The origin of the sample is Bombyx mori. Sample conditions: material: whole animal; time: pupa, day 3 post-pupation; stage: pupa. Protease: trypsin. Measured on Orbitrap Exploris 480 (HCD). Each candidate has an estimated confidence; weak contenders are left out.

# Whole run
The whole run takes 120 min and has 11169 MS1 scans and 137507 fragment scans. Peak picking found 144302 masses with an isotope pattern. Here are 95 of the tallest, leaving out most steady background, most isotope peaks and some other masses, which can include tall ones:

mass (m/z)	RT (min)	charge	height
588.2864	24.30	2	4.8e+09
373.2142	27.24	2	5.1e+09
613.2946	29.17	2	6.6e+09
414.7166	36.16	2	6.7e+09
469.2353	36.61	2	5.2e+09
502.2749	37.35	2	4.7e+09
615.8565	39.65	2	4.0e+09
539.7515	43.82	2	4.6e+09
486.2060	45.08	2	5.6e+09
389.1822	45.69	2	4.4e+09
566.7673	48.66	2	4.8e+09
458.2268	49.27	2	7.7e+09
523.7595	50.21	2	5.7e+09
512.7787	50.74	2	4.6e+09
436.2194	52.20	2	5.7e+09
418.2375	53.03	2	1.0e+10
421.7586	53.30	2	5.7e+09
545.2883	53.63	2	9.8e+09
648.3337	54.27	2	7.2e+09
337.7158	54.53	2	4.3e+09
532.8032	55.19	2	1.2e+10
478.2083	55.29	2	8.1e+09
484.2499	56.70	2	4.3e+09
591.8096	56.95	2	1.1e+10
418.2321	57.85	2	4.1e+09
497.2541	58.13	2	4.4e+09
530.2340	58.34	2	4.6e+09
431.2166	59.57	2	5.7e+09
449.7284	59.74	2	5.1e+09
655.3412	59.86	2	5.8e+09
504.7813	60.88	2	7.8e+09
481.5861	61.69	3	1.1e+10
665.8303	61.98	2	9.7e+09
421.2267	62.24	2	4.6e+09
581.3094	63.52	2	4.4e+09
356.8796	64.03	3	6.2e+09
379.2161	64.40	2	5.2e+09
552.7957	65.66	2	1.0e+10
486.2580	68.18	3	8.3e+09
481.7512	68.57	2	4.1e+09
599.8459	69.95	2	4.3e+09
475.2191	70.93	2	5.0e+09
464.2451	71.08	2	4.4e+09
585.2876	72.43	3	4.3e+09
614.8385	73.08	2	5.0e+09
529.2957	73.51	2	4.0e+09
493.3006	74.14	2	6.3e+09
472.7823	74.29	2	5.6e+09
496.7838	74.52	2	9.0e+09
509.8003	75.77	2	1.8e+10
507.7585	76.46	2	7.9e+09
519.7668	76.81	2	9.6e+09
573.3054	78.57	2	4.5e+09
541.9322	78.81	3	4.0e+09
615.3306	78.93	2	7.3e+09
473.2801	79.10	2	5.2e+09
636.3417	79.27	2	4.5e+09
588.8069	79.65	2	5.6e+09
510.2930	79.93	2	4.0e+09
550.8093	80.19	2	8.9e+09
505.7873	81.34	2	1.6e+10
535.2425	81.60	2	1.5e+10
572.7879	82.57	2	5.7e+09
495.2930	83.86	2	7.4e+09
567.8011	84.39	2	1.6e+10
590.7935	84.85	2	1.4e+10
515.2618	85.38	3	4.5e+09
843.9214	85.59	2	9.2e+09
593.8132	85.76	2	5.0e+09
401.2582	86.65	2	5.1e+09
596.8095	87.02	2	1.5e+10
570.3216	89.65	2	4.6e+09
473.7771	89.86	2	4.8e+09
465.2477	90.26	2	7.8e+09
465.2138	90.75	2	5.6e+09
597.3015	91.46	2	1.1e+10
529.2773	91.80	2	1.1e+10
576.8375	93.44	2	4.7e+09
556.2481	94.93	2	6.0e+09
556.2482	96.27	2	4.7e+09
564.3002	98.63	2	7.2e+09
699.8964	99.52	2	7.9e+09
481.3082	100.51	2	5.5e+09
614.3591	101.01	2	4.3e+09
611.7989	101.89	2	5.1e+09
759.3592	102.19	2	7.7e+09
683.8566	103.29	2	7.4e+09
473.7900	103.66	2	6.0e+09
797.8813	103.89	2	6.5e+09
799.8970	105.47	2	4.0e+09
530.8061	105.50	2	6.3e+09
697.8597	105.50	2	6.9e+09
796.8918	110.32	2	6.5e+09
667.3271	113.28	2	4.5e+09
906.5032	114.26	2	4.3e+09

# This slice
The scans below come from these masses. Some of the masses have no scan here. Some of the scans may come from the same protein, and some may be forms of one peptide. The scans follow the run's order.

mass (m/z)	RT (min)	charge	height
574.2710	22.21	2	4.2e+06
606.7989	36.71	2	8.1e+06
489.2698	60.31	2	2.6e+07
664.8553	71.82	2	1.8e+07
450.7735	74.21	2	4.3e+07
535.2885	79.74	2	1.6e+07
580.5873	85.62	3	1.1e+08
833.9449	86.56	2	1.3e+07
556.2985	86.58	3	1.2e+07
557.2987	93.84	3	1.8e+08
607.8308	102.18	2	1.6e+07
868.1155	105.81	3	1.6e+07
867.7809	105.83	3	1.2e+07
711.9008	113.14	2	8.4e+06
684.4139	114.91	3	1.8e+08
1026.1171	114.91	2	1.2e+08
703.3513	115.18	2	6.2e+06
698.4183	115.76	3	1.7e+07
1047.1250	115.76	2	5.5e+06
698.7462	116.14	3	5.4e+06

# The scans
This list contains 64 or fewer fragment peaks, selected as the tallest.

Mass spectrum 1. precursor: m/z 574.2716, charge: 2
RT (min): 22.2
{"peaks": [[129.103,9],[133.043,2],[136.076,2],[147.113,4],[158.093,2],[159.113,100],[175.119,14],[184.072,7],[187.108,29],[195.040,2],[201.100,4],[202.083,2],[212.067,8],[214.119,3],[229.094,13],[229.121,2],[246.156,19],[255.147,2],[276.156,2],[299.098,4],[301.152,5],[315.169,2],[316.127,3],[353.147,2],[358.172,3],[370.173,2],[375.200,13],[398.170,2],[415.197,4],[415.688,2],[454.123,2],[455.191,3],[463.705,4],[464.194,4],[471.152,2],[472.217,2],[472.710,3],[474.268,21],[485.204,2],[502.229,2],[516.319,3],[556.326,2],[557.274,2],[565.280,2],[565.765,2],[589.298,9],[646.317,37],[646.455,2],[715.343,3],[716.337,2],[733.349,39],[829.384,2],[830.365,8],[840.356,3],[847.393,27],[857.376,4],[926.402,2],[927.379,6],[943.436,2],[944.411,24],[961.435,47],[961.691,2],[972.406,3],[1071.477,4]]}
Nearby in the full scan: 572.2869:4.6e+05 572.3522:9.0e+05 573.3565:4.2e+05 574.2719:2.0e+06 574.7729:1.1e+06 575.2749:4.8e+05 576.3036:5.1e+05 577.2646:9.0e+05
Best candidate: SVNNSGDVEAR
Probability: 0.99
Ion assignments:
- 159.11: a2
- 961.44: y9
- 733.35: y7
- 646.32: y6
- 187.11: b2
- 847.39: y8
- 944.41: y9-NH3
- 474.27: y4
- 246.16: y2
- 175.12: y1
- 229.09: internal-NN
- 375.20: y3
- 589.30: y5
- 830.37: y8-NH3
- 184.07: internal-NS-H2O
- 301.15: b3
- 201.10: internal-NN-CO
- 415.20: b4
- 715.34: y7-H2O
- 358.17: y3-NH3
- 472.71: y9-NH3++
- 316.13: internal-NNS
- 214.12: internal-VN
- 565.77: precursor-NH3++
- 829.38: y8-H2O
- 472.22: y9-H2O++
- 415.69: y8-NH3++
- 485.20: b5-NH3
- 158.09: y1-NH3
- 398.17: b4-NH3
- 202.08: internal-NS
- 502.23: b5

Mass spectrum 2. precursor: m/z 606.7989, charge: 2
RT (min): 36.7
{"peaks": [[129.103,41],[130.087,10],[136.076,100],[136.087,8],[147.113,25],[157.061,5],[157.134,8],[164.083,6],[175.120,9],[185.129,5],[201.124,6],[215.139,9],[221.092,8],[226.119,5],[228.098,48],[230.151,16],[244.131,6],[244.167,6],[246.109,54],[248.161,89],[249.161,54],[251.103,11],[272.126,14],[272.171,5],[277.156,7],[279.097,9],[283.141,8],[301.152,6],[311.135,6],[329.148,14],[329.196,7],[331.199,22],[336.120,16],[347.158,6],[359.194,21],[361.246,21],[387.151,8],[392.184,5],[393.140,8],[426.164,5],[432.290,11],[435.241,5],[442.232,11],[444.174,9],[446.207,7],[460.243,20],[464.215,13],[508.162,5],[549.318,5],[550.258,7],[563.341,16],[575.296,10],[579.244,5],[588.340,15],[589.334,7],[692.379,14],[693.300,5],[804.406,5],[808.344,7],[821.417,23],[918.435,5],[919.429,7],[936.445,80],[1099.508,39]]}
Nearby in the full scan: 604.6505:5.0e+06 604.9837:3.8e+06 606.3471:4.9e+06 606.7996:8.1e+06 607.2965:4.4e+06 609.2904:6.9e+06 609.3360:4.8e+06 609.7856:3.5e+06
Best candidate: IYDEEYRPK
Probability: 0.99
Ion assignments:
- 136.08: imm Y
- 936.45: y7
- 249.16: a2
- 129.10: y1-H2O
- 1099.51: y8
- 147.11: y1
- 821.42: y6
- 692.38: y5
- 130.09: y1-NH3
- 550.26: y8++
- 277.16: b2
- 244.17: y2
- 392.18: b3
- 918.44: y7-H2O

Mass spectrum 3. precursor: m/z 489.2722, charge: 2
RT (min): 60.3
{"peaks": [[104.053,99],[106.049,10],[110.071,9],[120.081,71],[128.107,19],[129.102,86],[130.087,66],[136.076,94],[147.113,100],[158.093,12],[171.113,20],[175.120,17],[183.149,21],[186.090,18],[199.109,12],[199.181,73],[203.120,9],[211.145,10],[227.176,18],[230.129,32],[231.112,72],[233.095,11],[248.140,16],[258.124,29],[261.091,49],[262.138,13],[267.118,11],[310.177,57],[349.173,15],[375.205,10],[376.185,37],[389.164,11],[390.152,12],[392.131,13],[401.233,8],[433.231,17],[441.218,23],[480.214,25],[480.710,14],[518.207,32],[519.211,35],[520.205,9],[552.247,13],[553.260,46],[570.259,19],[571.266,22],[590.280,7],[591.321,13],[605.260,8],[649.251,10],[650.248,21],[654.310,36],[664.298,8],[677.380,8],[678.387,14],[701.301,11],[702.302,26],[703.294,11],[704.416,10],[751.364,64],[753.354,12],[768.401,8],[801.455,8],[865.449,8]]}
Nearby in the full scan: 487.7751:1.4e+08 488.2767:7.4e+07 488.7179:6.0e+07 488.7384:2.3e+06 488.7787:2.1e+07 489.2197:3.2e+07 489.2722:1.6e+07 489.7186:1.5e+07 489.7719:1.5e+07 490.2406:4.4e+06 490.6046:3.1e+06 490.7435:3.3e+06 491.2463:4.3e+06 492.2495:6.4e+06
Best candidate: ILPTGFSDK
Probability: 0.90
Ion assignments:
- 147.11: y1
- 129.10: y1-H2O
- 199.18: a2
- 120.08: imm F
- 130.09: y1-NH3
- 751.36: y7
- 553.26: y5
- 376.19: y7++
- 654.31: y6
- 227.18: b2
- 349.17: y3
- 262.14: y2
- 605.26: internal-PTGFSD

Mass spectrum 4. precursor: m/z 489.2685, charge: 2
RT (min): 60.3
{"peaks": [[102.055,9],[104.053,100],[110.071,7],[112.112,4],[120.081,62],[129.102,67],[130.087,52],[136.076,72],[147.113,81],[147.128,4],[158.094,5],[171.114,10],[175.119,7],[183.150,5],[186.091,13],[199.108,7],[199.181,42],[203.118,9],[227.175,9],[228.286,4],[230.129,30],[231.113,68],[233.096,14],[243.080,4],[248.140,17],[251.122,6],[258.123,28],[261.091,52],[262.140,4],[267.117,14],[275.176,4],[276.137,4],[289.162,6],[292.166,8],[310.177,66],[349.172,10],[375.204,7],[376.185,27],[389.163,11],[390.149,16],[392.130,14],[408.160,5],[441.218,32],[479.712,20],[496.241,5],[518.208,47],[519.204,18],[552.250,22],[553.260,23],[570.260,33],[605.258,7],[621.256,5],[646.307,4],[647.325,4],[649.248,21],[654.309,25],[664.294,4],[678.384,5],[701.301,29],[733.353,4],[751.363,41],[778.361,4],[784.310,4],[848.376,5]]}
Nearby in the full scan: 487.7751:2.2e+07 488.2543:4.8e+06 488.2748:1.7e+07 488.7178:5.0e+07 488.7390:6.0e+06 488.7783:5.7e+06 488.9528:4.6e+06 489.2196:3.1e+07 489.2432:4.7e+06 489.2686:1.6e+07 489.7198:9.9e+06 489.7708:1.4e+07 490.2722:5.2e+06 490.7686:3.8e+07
Same precursor as scan 3 and at about the same time. The peaks in common include scan 3's b2, y1, y2, y3, y5, y6, y7 and y7++.
Best candidate: ILPTGFSDK
Probability: 0.99
Ion assignments:
- 147.11: y1
- 129.10: y1-H2O
- 120.08: imm F
- 130.09: y1-NH3
- 199.18: a2
- 751.36: y7
- 376.19: y7++
- 654.31: y6
- 553.26: y5
- 349.17: y3
- 227.18: b2
- 605.26: internal-PTGFSD
- 496.24: y4
- 262.14: y2
- 733.35: y7-H2O

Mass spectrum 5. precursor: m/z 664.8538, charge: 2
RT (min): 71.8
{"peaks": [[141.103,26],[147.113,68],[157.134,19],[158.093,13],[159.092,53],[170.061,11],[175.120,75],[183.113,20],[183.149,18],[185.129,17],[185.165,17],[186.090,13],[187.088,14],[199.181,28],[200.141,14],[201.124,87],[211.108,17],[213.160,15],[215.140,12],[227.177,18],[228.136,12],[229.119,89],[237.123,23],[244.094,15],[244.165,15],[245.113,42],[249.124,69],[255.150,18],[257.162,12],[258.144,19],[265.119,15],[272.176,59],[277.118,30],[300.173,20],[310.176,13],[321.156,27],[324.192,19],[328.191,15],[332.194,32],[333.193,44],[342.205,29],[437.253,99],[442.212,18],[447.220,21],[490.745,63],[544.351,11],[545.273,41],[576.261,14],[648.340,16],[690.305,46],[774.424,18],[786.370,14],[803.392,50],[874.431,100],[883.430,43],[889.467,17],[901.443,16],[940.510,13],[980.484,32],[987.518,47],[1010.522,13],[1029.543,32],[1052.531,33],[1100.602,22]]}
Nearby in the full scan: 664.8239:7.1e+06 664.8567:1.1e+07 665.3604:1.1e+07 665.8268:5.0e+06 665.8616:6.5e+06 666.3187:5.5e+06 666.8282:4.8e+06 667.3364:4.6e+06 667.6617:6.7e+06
Best candidate: EVLLAINEDGQK
Probability: 0.90
Ion assignments:
- 874.43: y8
- 229.12: b2
- 201.12: a2
- 147.11: y1
- 803.39: y7
- 987.52: y9
- 690.31: y6
- 980.48: b9-NH3
- 332.19: y3
- 342.21: b3
- 1100.60: y10
- 447.22: y4
- 258.14: y2-NH3
- 324.19: b3-H2O
- 211.11: b2-H2O
- 576.26: y5
- 786.37: y7-NH3
- 257.16: y2-H2O

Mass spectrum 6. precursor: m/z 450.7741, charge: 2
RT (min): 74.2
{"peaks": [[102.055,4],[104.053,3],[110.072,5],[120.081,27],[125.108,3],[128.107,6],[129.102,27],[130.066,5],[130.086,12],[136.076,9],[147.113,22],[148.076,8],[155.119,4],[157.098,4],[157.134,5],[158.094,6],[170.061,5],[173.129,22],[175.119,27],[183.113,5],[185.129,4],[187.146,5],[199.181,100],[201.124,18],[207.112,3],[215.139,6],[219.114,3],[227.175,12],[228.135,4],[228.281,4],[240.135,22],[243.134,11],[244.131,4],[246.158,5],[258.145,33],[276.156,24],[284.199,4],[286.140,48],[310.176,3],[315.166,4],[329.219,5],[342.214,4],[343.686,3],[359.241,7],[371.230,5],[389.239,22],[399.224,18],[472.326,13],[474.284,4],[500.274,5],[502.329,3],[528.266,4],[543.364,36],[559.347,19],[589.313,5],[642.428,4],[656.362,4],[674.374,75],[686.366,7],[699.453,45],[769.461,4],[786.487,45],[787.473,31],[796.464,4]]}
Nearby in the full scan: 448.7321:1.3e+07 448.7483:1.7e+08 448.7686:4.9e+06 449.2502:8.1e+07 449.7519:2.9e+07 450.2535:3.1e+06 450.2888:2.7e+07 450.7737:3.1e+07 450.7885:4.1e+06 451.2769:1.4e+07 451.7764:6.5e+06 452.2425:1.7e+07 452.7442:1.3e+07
Best candidate: LIDGLLEK
Probability: 0.65
Could also be: LIDGLIEK 0.35
Mass alone cannot separate the I and L versions.
Ion assignments under the best match:
- 199.18: a2
- 674.37: y6
- 286.14: internal-IDG
- 258.15: y2-H2O
- 129.10: y1-H2O
- 276.16: y2
- 389.24: y3
- 147.11: y1
- 559.35: y5
- 399.22: b4
- 227.18: b2
- 130.09: y1-NH3
- 371.23: y3-H2O
- 656.36: y6-H2O
- 102.06: imm E
- 284.20: internal-GLL
- 502.33: y4
Another precursor seems to contribute: LSGVALLAR (2+), giving y1 175.12, b2 201.12, y2 246.16, y3 359.24, y4 472.33, y5 543.36, y6 642.43, y7 699.45, y8 786.49

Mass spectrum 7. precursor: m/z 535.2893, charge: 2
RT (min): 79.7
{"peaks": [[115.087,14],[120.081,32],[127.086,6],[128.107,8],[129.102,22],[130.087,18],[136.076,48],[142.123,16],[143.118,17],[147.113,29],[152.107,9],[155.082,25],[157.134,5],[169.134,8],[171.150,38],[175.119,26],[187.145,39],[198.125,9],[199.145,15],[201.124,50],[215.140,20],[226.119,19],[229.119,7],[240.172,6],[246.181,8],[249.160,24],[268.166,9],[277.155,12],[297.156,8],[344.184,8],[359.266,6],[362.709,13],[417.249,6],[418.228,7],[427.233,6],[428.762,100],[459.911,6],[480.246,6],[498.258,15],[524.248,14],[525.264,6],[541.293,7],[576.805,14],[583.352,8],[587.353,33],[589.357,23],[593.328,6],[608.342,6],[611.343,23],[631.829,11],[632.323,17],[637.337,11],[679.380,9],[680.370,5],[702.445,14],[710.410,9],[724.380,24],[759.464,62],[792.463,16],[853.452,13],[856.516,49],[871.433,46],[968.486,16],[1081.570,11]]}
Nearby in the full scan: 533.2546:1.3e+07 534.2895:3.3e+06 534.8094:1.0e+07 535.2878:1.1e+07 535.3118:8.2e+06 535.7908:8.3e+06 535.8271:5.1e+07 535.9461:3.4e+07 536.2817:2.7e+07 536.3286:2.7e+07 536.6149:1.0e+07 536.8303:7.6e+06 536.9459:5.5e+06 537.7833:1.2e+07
Best candidate: VVFSLYADR
Probability: 0.65
Ion assignments:
- 136.08: imm Y
- 871.43: y7
- 171.15: a2
- 120.08: imm F
- 175.12: y1
- 199.15: b2
- 524.25: y4
- 637.34: y5
Another precursor seems to contribute: LTPGITELVK (2+), giving y1 147.11, b2 215.14, y2 246.18, y3 359.27, y5 589.36, y6 702.45, y7 759.46, y8 856.52

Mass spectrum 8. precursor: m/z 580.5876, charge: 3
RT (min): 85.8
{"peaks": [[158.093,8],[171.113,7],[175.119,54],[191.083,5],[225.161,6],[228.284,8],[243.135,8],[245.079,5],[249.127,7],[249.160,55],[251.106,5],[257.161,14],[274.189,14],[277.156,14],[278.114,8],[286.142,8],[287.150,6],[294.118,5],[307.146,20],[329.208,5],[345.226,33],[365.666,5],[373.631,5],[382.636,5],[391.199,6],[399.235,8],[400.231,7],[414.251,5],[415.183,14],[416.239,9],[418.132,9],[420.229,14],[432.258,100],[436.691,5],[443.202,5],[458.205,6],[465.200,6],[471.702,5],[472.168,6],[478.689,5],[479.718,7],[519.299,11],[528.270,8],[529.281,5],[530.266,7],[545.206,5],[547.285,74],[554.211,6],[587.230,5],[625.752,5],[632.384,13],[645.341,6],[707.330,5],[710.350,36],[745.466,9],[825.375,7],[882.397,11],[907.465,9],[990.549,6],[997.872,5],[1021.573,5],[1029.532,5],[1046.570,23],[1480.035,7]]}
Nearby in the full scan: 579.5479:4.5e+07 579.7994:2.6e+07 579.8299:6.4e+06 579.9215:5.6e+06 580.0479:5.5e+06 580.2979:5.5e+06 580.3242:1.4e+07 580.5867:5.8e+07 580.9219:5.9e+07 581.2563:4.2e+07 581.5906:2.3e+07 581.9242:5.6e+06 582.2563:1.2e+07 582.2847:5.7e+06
Best candidate: no peptide assigned
Part of the spectrum fits: IGDELIVLC[+57.0215]K (2+), giving b2 171.11, b3 286.14, y2 307.15, b4 415.18, y3 420.23, y4 519.30, b5 528.27, y5 632.38, y6 745.47

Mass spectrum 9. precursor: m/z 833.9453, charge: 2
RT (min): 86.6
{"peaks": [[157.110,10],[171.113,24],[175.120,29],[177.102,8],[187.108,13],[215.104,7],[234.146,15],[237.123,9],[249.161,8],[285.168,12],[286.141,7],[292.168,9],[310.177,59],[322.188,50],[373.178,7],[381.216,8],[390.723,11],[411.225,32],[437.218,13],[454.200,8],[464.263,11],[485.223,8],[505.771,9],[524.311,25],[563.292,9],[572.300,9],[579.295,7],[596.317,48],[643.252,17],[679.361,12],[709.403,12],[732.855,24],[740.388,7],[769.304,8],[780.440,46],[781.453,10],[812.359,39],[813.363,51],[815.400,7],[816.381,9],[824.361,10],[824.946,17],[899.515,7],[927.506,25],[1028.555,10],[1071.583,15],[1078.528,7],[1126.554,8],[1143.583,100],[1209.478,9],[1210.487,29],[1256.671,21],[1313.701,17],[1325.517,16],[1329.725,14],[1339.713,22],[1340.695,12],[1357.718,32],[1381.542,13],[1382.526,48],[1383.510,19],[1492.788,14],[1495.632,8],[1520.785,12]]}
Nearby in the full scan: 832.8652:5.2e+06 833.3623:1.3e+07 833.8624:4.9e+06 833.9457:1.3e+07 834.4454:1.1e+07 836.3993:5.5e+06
Best candidate: RQPVDLAFTDLTYK
Probability: 0.99
Ion assignments:
- 1143.58: b10
- 310.18: y2
- 596.32: b5
- 780.44: b7
- 1357.72: b12
- 411.23: y3
- 927.51: b8
- 524.31: y4
- 1339.71: b12-H2O
- 1256.67: b11
- 824.95: precursor-H2O++
- 1071.58: y9
- 1329.73: a12
- 1492.79: y13-H2O
- 187.11: internal-VD-CO
- 1520.79: b13
- 709.40: b6
- 679.36: b12++
- 285.17: b2
- 1340.70: b12-NH3
- 464.26: b8++
- 390.72: b7++
- 1028.56: b9
- 572.30: b10++
- 563.29: b10-H2O++
- 505.77: b9-H2O++
- 292.17: y2-H2O
- 1126.55: b10-NH3
- 579.30: b5-NH3
- 740.39: y6
- 899.52: a8
- 215.10: internal-VD

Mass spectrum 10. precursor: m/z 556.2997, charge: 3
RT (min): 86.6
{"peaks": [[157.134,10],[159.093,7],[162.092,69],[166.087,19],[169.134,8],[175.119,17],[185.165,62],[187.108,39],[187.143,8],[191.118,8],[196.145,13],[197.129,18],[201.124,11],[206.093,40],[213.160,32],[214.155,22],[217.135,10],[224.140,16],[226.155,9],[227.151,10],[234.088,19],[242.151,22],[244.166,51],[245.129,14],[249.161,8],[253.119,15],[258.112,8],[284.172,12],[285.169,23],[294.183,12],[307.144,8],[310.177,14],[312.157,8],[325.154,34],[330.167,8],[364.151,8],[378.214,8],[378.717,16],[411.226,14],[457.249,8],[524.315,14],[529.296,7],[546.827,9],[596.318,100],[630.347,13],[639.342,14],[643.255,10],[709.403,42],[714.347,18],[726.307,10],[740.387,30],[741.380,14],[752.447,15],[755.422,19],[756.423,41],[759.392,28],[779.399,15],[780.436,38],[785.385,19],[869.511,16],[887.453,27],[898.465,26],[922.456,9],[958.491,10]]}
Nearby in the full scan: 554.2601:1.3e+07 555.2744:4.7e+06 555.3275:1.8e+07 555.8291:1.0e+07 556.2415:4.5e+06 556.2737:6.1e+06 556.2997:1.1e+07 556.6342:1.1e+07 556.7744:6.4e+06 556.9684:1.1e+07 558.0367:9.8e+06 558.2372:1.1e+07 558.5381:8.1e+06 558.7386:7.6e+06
Same neutral mass as scan 9, in a different charge state and at about the same time. Shared peaks include that scan's b2, b5, b6, b7, y2, y3, y4 and y6.
Best candidate: RQPVDLAFTDLTYK
Probability: 0.99
Ion assignments:
- 596.32: b5
- 709.40: b6
- 780.44: b7
- 740.39: y6
- 887.45: y7
- 285.17: b2
- 752.45: a7
- 310.18: y2
- 411.23: y3
- 524.32: y4
- 639.34: y5
- 958.49: y8
- 364.15: internal-FTD
- 312.16: internal-PVD
- 330.17: internal-TDL

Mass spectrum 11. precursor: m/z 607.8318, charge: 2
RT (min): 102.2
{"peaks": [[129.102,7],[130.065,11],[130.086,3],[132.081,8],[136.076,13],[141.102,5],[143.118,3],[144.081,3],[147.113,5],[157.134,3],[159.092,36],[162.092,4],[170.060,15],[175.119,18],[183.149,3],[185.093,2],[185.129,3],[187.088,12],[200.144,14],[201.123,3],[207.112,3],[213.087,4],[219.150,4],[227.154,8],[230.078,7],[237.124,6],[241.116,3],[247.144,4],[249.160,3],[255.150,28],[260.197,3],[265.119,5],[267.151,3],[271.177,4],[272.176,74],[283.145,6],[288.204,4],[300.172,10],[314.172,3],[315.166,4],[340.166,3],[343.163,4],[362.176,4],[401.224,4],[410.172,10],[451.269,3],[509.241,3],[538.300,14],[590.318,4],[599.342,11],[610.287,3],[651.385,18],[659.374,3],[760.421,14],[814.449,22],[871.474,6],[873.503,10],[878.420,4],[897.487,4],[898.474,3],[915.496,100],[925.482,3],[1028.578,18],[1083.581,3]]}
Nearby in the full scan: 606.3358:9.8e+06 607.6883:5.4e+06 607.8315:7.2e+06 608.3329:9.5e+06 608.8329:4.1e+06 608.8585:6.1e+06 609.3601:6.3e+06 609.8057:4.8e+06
Best candidate: WITYLSYIR
Probability: 0.99
Ion assignments:
- 915.50: y7
- 272.18: a2
- 159.09: imm W
- 814.45: y6
- 651.39: y5
- 1028.58: y8
- 175.12: y1
- 538.30: y4
- 136.08: imm Y
- 300.17: b2
- 237.12: internal-TY-CO
- 265.12: internal-TY
- 288.20: y2
- 271.18: y2-NH3
- 897.49: y7-H2O
- 401.22: b3
- 451.27: y3
- 898.47: y7-NH3
- 201.12: internal-LS

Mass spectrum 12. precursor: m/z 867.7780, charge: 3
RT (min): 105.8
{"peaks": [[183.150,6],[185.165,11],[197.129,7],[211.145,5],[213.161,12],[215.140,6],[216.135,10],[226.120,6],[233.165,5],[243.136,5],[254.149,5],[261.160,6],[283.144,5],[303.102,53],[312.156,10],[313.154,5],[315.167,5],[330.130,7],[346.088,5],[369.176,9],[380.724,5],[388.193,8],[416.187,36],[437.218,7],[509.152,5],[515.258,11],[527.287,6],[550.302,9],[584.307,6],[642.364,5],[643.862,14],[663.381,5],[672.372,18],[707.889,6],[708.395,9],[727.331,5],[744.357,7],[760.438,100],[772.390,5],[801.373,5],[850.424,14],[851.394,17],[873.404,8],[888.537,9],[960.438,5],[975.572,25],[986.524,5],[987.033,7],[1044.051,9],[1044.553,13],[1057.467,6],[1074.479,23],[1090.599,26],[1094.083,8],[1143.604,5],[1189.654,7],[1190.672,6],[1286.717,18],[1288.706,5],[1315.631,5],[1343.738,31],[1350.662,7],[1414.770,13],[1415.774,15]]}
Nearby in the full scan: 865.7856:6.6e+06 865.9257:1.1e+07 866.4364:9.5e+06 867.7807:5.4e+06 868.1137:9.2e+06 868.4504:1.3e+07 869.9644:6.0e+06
Best candidate: [+42.0106]-MELVDKDSNLAGPVDSKPILFDR
Probability: 0.99
Ion assignments:
- 760.44: y6
- 303.10: b2
- 416.19: b3
- 1343.74: y12
- 1090.60: y9
- 975.57: y8
- 1074.48: b9
- 672.37: y12++
- 1286.72: y11
- 1415.77: y13 13C
- 643.86: y11++
- 1044.55: y19++ 13C
- 1414.77: y13
- 213.16: internal-LV
- 515.26: b4
- 185.17: internal-LV-CO
- 312.16: internal-PVD
- 216.14: internal-SK
- 888.54: y7
- 550.30: y4
- 1044.05: y19++
- 708.40: y13++ 13C
- 369.18: internal-GPVD
- 388.19: a3
- 873.40: b7
- 197.13: internal-PV
- 987.03: y18++ 13C
- 437.22: y3
- 1189.65: y10
- 707.89: y13++
- 215.14: internal-EL-CO
- 183.15: internal-PI-CO
- 226.12: internal-AGP
- 527.29: internal-PVDSK
- 1057.47: b9-NH3
- 261.16: internal-LF
- 380.72: y6++
- 254.15: internal-GPV
- 211.15: internal-PI
- 233.17: internal-LF-CO
- 960.44: b8
- 1315.63: b12
- 315.17: internal-SNL
- 243.14: internal-EL
- 986.52: y18++
- 663.38: y5

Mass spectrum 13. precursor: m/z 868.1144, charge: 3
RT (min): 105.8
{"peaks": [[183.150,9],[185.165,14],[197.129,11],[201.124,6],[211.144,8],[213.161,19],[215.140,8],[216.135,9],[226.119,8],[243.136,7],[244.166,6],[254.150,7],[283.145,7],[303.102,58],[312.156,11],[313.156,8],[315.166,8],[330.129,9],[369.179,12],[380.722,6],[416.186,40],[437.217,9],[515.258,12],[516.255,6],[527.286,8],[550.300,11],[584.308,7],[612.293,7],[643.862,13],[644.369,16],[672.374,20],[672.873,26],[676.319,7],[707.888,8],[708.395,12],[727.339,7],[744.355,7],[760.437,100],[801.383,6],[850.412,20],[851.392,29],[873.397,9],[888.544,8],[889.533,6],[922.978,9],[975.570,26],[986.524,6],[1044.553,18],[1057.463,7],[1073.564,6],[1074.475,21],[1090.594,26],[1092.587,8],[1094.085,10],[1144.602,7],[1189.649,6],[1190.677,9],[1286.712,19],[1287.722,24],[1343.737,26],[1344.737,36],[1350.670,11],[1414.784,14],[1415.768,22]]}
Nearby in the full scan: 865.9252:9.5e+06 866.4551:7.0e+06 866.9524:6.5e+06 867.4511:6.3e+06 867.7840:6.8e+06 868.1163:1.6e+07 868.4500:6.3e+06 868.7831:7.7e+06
Relative to scan 12, the neutral mass is about 1.01 Da heavier. Recurring here: that scan's y10, y11, y11++, y12, y12++, y13, y13++ and y18++. Shifted by that mass: that scan's b4 to 516.26.
Best candidate: [+43.0058]-MELVDKDSNLAGPVDSKPILFDR
Probability: 0.80
Ion assignments:
- 760.44: y6
- 1344.74: y12 13C
- 975.57: y8
- 1343.74: y12
- 1090.59: y9
- 672.87: y12++ 13C
- 1287.72: y11 13C
- 672.37: y12++
- 1286.71: y11
- 644.37: y11++ 13C
- 1414.78: y13
- 643.86: y11++
- 369.18: internal-GPVD
- 708.40: y13++ 13C
- 550.30: y4
- 312.16: internal-PVD
- 437.22: y3
- 707.89: y13++
- 888.54: y7
- 315.17: internal-SNL
- 527.29: internal-PVDSK
- 226.12: internal-AGP
- 1057.46: b9-H2O
- 254.15: internal-GPV
- 516.26: b4
- 380.72: y6++
- 1189.65: y10
- 1073.56: y9-NH3
- 986.52: y18++

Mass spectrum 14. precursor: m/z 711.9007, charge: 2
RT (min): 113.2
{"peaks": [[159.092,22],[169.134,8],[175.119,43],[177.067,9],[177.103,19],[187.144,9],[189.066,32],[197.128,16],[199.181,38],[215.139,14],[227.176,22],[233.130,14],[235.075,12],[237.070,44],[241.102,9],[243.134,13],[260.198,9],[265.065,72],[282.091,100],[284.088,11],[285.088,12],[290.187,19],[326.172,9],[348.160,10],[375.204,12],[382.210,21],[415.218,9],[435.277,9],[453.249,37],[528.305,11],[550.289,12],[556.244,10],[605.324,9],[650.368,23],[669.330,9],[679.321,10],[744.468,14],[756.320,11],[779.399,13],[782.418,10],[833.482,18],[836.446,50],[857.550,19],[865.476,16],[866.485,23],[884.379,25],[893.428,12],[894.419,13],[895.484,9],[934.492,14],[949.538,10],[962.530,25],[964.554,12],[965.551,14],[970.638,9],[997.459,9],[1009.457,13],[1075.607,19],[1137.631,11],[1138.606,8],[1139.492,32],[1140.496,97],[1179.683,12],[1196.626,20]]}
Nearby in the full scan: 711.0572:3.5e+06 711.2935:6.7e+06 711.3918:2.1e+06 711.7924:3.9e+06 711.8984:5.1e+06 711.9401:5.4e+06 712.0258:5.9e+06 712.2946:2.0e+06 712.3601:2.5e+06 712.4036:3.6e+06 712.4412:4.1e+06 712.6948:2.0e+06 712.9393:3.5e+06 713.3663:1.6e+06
Best candidate: ILSDVILLYMDK
Probability: 0.90
Ion assignments:
- 199.18: a2
- 227.18: b2
- 1196.63: y10
- 528.31: b5
- 556.24: y4
- 782.42: y6
- 669.33: y5

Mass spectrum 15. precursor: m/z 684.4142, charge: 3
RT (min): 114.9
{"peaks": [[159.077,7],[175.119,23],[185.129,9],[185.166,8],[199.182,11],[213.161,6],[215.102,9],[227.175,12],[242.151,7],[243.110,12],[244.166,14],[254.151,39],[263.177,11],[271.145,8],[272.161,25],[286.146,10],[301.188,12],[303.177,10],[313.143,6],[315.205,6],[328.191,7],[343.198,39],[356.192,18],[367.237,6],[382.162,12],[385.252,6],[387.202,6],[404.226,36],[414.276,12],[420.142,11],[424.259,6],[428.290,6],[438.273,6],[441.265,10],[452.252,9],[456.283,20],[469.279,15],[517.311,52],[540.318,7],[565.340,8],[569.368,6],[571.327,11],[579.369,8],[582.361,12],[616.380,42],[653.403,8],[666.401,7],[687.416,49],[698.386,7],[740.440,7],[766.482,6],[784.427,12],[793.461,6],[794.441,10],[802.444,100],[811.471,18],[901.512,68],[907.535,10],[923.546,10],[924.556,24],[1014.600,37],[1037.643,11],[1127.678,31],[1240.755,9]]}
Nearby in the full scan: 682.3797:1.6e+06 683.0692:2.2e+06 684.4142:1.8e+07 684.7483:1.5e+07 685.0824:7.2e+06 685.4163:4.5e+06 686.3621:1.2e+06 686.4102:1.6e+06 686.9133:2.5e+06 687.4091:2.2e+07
Best candidate: ASLAIINGAILLVDAVLTQR
Probability: 0.99
Ion assignments:
- 802.44: y7
- 901.51: y8
- 517.31: y4
- 687.42: y6
- 616.38: y5
- 254.15: b3-H2O
- 343.20: b4
- 1014.60: y9
- 404.23: y3
- 1127.68: y10
- 272.16: b3
- 924.56: b10
- 175.12: y1
- 456.28: b5
- 356.19: internal-INGA
- 811.47: b9
- 244.17: a3
- 227.18: internal-II
- 784.43: y7-H2O
- 243.11: internal-NGA
- 199.18: internal-II-CO
- 1037.64: b11
- 794.44: b9-NH3
- 303.18: y2
- 907.54: b10-NH3
- 1240.76: y11
- 215.10: internal-VD
- 185.13: internal-LA
- 185.17: internal-LV-CO
- 159.08: b2
- 242.15: internal-GAI
- 793.46: b9-H2O
- 213.16: internal-LV
- 387.20: y3-NH3
- 428.29: a5
- 438.27: b5-H2O
- 315.21: a4
- 569.37: b6

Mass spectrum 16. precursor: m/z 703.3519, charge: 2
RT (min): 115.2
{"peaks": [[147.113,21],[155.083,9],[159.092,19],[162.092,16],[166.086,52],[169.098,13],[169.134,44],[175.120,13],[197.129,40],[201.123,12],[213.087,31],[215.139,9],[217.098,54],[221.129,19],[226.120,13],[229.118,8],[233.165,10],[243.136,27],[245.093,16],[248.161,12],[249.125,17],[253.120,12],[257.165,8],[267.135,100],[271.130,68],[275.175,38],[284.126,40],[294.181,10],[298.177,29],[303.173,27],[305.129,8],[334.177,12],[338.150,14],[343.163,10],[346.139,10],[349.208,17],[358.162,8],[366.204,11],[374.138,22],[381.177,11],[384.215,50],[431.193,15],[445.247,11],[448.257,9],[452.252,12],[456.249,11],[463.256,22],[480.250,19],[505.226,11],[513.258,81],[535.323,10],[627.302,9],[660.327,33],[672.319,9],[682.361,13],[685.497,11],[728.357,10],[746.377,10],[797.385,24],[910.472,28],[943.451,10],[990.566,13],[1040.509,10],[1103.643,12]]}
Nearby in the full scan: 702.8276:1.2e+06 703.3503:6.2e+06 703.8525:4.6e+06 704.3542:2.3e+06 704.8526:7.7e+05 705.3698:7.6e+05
Best candidate: unknown

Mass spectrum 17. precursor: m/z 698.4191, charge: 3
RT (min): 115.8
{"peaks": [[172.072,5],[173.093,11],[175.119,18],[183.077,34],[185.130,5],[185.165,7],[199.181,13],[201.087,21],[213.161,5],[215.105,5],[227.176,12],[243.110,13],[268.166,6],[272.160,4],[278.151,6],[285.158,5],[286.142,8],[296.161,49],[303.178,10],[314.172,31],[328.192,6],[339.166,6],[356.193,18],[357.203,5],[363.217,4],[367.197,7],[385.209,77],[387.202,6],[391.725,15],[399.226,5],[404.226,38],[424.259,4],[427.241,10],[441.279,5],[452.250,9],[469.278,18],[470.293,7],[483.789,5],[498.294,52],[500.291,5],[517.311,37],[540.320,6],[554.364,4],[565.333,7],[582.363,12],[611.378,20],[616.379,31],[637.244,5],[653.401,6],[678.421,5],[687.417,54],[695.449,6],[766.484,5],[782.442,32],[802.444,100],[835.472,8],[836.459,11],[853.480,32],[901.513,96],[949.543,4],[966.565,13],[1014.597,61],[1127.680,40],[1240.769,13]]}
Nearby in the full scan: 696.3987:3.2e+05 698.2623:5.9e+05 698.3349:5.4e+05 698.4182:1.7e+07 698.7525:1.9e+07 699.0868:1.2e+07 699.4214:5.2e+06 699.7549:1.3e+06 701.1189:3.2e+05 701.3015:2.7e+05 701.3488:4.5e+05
Compared with scan 15, this peptide measures about 42.01 Da heavier. Recurring here: that scan's y4, y5, y6, y7, y8, y9, y10 and y11. Moved by the same mass: scan 15's b2 to 201.09, b3 to 314.17, b4 to 385.21, b5 to 498.29, b6 to 611.38.
Best candidate: [+42.0106]-ASLAIINGAILLVDAVLTQR
Probability: 0.75
Ion assignments:
- 802.44: y7
- 901.51: y8
- 385.21: b4
- 1014.60: y9
- 687.42: y6
- 498.29: b5
- 296.16: b3-H2O
- 1127.68: y10
- 404.23: y3
- 517.31: y4
- 183.08: b2-H2O
- 782.44: b8
- 853.48: b9
- 616.38: y5
- 314.17: b3
- 201.09: b2
- 611.38: b6
- 175.12: y1
- 356.19: internal-INGA
- 966.57: b10
- 243.11: internal-NGA
- 1240.77: y11
- 199.18: internal-II-CO
- 227.18: internal-II
- 836.46: b9-NH3
- 173.09: a2
- 303.18: y2
- 286.14: internal-VDA
- 835.47: b9-H2O
- 367.20: b4-H2O
- 185.17: internal-LV-CO
- 387.20: y3-NH3
- 172.07: internal-NG
- 213.16: internal-LV
- 399.23: internal-LVDA
- 215.11: internal-VD
- 185.13: internal-LA
- 285.16: internal-ING
- 272.16: internal-SLA
- 949.54: b10-NH3

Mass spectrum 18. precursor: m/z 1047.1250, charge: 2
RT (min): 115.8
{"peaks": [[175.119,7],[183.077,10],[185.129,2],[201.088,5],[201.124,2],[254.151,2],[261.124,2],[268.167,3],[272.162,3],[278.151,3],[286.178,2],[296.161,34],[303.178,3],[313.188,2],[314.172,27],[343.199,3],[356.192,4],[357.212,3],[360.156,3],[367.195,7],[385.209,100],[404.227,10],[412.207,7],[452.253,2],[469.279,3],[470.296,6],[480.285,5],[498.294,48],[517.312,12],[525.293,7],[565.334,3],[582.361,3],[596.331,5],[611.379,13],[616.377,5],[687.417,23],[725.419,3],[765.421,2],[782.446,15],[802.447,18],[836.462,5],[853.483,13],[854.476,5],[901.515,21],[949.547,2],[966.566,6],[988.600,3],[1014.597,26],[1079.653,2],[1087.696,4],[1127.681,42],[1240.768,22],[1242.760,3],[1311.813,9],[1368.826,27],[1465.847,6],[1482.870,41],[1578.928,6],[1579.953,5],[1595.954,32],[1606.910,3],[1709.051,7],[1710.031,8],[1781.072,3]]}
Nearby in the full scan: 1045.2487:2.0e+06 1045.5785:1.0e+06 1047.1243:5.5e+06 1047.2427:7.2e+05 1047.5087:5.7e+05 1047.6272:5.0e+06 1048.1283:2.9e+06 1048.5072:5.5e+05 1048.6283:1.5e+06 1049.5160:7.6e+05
Compared with scan 15, this peptide measures about 42.01 Da heavier. Shared peaks include that scan's y4, y5, y6, y7, y8, y9, y10 and y11. Moved by the same mass: that scan's b2 to 201.09, b3 to 314.17, b4 to 385.21, b5 to 498.29, b6 to 611.38.
Best candidate: [+42.0106]-ASLAIINGAILLVDAVLTQR
Probability: 0.85
Ion assignments:
- 385.21: b4
- 498.29: b5
- 1127.68: y10
- 1482.87: y14
- 296.16: b3-H2O
- 1595.95: y15
- 314.17: b3
- 1368.83: y13
- 1014.60: y9
- 687.42: y6
- 1240.77: y11
- 901.52: y8
- 802.45: y7
- 782.45: b8
- 611.38: b6
- 853.48: b9
- 517.31: y4
- 404.23: y3
- 183.08: b2-H2O
- 1311.81: y12
- 367.20: b4-H2O
- 1709.05: y16
- 175.12: y1
- 1465.85: y14-NH3
- 1578.93: y15-NH3
- 966.57: b10
- 470.30: a5
- 201.09: b2
- 836.46: b9-NH3
- 480.29: b5-H2O
- 616.38: y5
- 356.19: internal-INGA
- 343.20: internal-LTQ
- 303.18: y2
- 272.16: internal-SLA
- 357.21: a4
- 725.42: b7
- 185.13: internal-LA
- 1079.65: b11
- 254.15: internal-SLA-H2O
- 949.55: b10-NH3
- 286.18: a3
- 201.12: internal-SL
- 765.42: b8-NH3

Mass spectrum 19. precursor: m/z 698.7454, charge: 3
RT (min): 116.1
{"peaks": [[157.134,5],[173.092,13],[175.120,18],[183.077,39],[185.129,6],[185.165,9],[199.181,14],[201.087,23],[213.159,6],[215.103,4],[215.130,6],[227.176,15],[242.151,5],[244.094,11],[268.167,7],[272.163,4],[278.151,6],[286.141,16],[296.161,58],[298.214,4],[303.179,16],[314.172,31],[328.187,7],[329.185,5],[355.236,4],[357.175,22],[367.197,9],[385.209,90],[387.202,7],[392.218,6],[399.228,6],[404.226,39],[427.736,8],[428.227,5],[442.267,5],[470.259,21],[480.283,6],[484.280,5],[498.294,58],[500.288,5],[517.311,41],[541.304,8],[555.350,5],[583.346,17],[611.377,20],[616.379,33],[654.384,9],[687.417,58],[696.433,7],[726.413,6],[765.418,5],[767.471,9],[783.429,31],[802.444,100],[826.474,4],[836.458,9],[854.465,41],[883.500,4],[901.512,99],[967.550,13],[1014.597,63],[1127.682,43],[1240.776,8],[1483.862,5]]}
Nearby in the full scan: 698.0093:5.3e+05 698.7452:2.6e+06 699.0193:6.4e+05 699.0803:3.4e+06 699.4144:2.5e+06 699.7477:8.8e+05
Best candidate: none found

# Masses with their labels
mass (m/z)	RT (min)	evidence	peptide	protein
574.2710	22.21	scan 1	SVNNSGDVEAR	Probable hydroxyacid-oxoacid transhydrogenase, mitochondrial (A0A8R2LV67)
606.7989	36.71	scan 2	IYDEEYRPK	Myrosinase 1-like (A0A8R2M427)
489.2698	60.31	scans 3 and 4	ILPTGFSDK	Myrosinase 1-like (A0A8R2M427)
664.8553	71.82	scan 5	EVLLAINEDGQK	Myrosinase 1-like (A0A8R2M427)
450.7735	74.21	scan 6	LIDGLLEK (I or L uncertain)	Myrosinase 1-like (A0A8R2M427)
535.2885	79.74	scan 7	VVFSLYADR (uncertain)	Myrosinase 1-like (A0A8R2M427), if the peptide is right
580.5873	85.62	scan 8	no label	-
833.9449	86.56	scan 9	RQPVDLAFTDLTYK	ABC transporter domain-containing protein (A0A8R2G8Q2)
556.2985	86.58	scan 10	RQPVDLAFTDLTYK	ABC transporter domain-containing protein (A0A8R2G8Q2)
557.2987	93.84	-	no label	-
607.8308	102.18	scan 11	WITYLSYIR	ABC transporter domain-containing protein (A0A8R2G8Q2)
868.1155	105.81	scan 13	[+43.0058]-MELVDKDSNLAGPVDSKPILFDR (uncertain)	ABC transporter domain-containing protein (A0A8R2G8Q2), if the peptide is right
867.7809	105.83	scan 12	[+42.0106]-MELVDKDSNLAGPVDSKPILFDR	ABC transporter domain-containing protein (A0A8R2G8Q2)
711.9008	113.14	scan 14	ILSDVILLYMDK	Probable hydroxyacid-oxoacid transhydrogenase, mitochondrial (A0A8R2LV67)
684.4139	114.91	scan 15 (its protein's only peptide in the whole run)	ASLAIINGAILLVDAVLTQR	DUF7775 domain-containing protein (A0FDQ7) (rests on one peptide)
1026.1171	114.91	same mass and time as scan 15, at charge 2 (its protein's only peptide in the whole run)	ASLAIINGAILLVDAVLTQR	DUF7775 domain-containing protein (A0FDQ7) (rests on one peptide)
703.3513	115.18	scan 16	no label	-
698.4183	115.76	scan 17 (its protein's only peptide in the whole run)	[+42.0106]-ASLAIINGAILLVDAVLTQR (uncertain)	DUF7775 domain-containing protein (A0FDQ7), if the peptide is right (rests on one peptide)
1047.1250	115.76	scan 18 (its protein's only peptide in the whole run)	[+42.0106]-ASLAIINGAILLVDAVLTQR	DUF7775 domain-containing protein (A0FDQ7) (rests on one peptide)
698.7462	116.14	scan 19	no label	-

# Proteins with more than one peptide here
- Scans 1 and 14: 2 peptides of Probable hydroxyacid-oxoacid transhydrogenase, mitochondrial (A0A8R2LV67). These scans cover residues 293-303 and 397-408 of its 462 residues.
- Scans 2, 3, 4, 5 and 6: 4 peptides of Myrosinase 1-like (A0A8R2M427). These scans cover residues 103-111, 123-130, 227-235 and 421-432 of its 495 residues. Scan 7 may belong here too.
- Scans 9, 10, 11 and 12: 3 peptides of ABC transporter domain-containing protein (101738887, A0A8R2G8Q2). These scans cover residues 1-23, 45-58 and 619-627 of its 701 residues. Scan 13 may belong here too.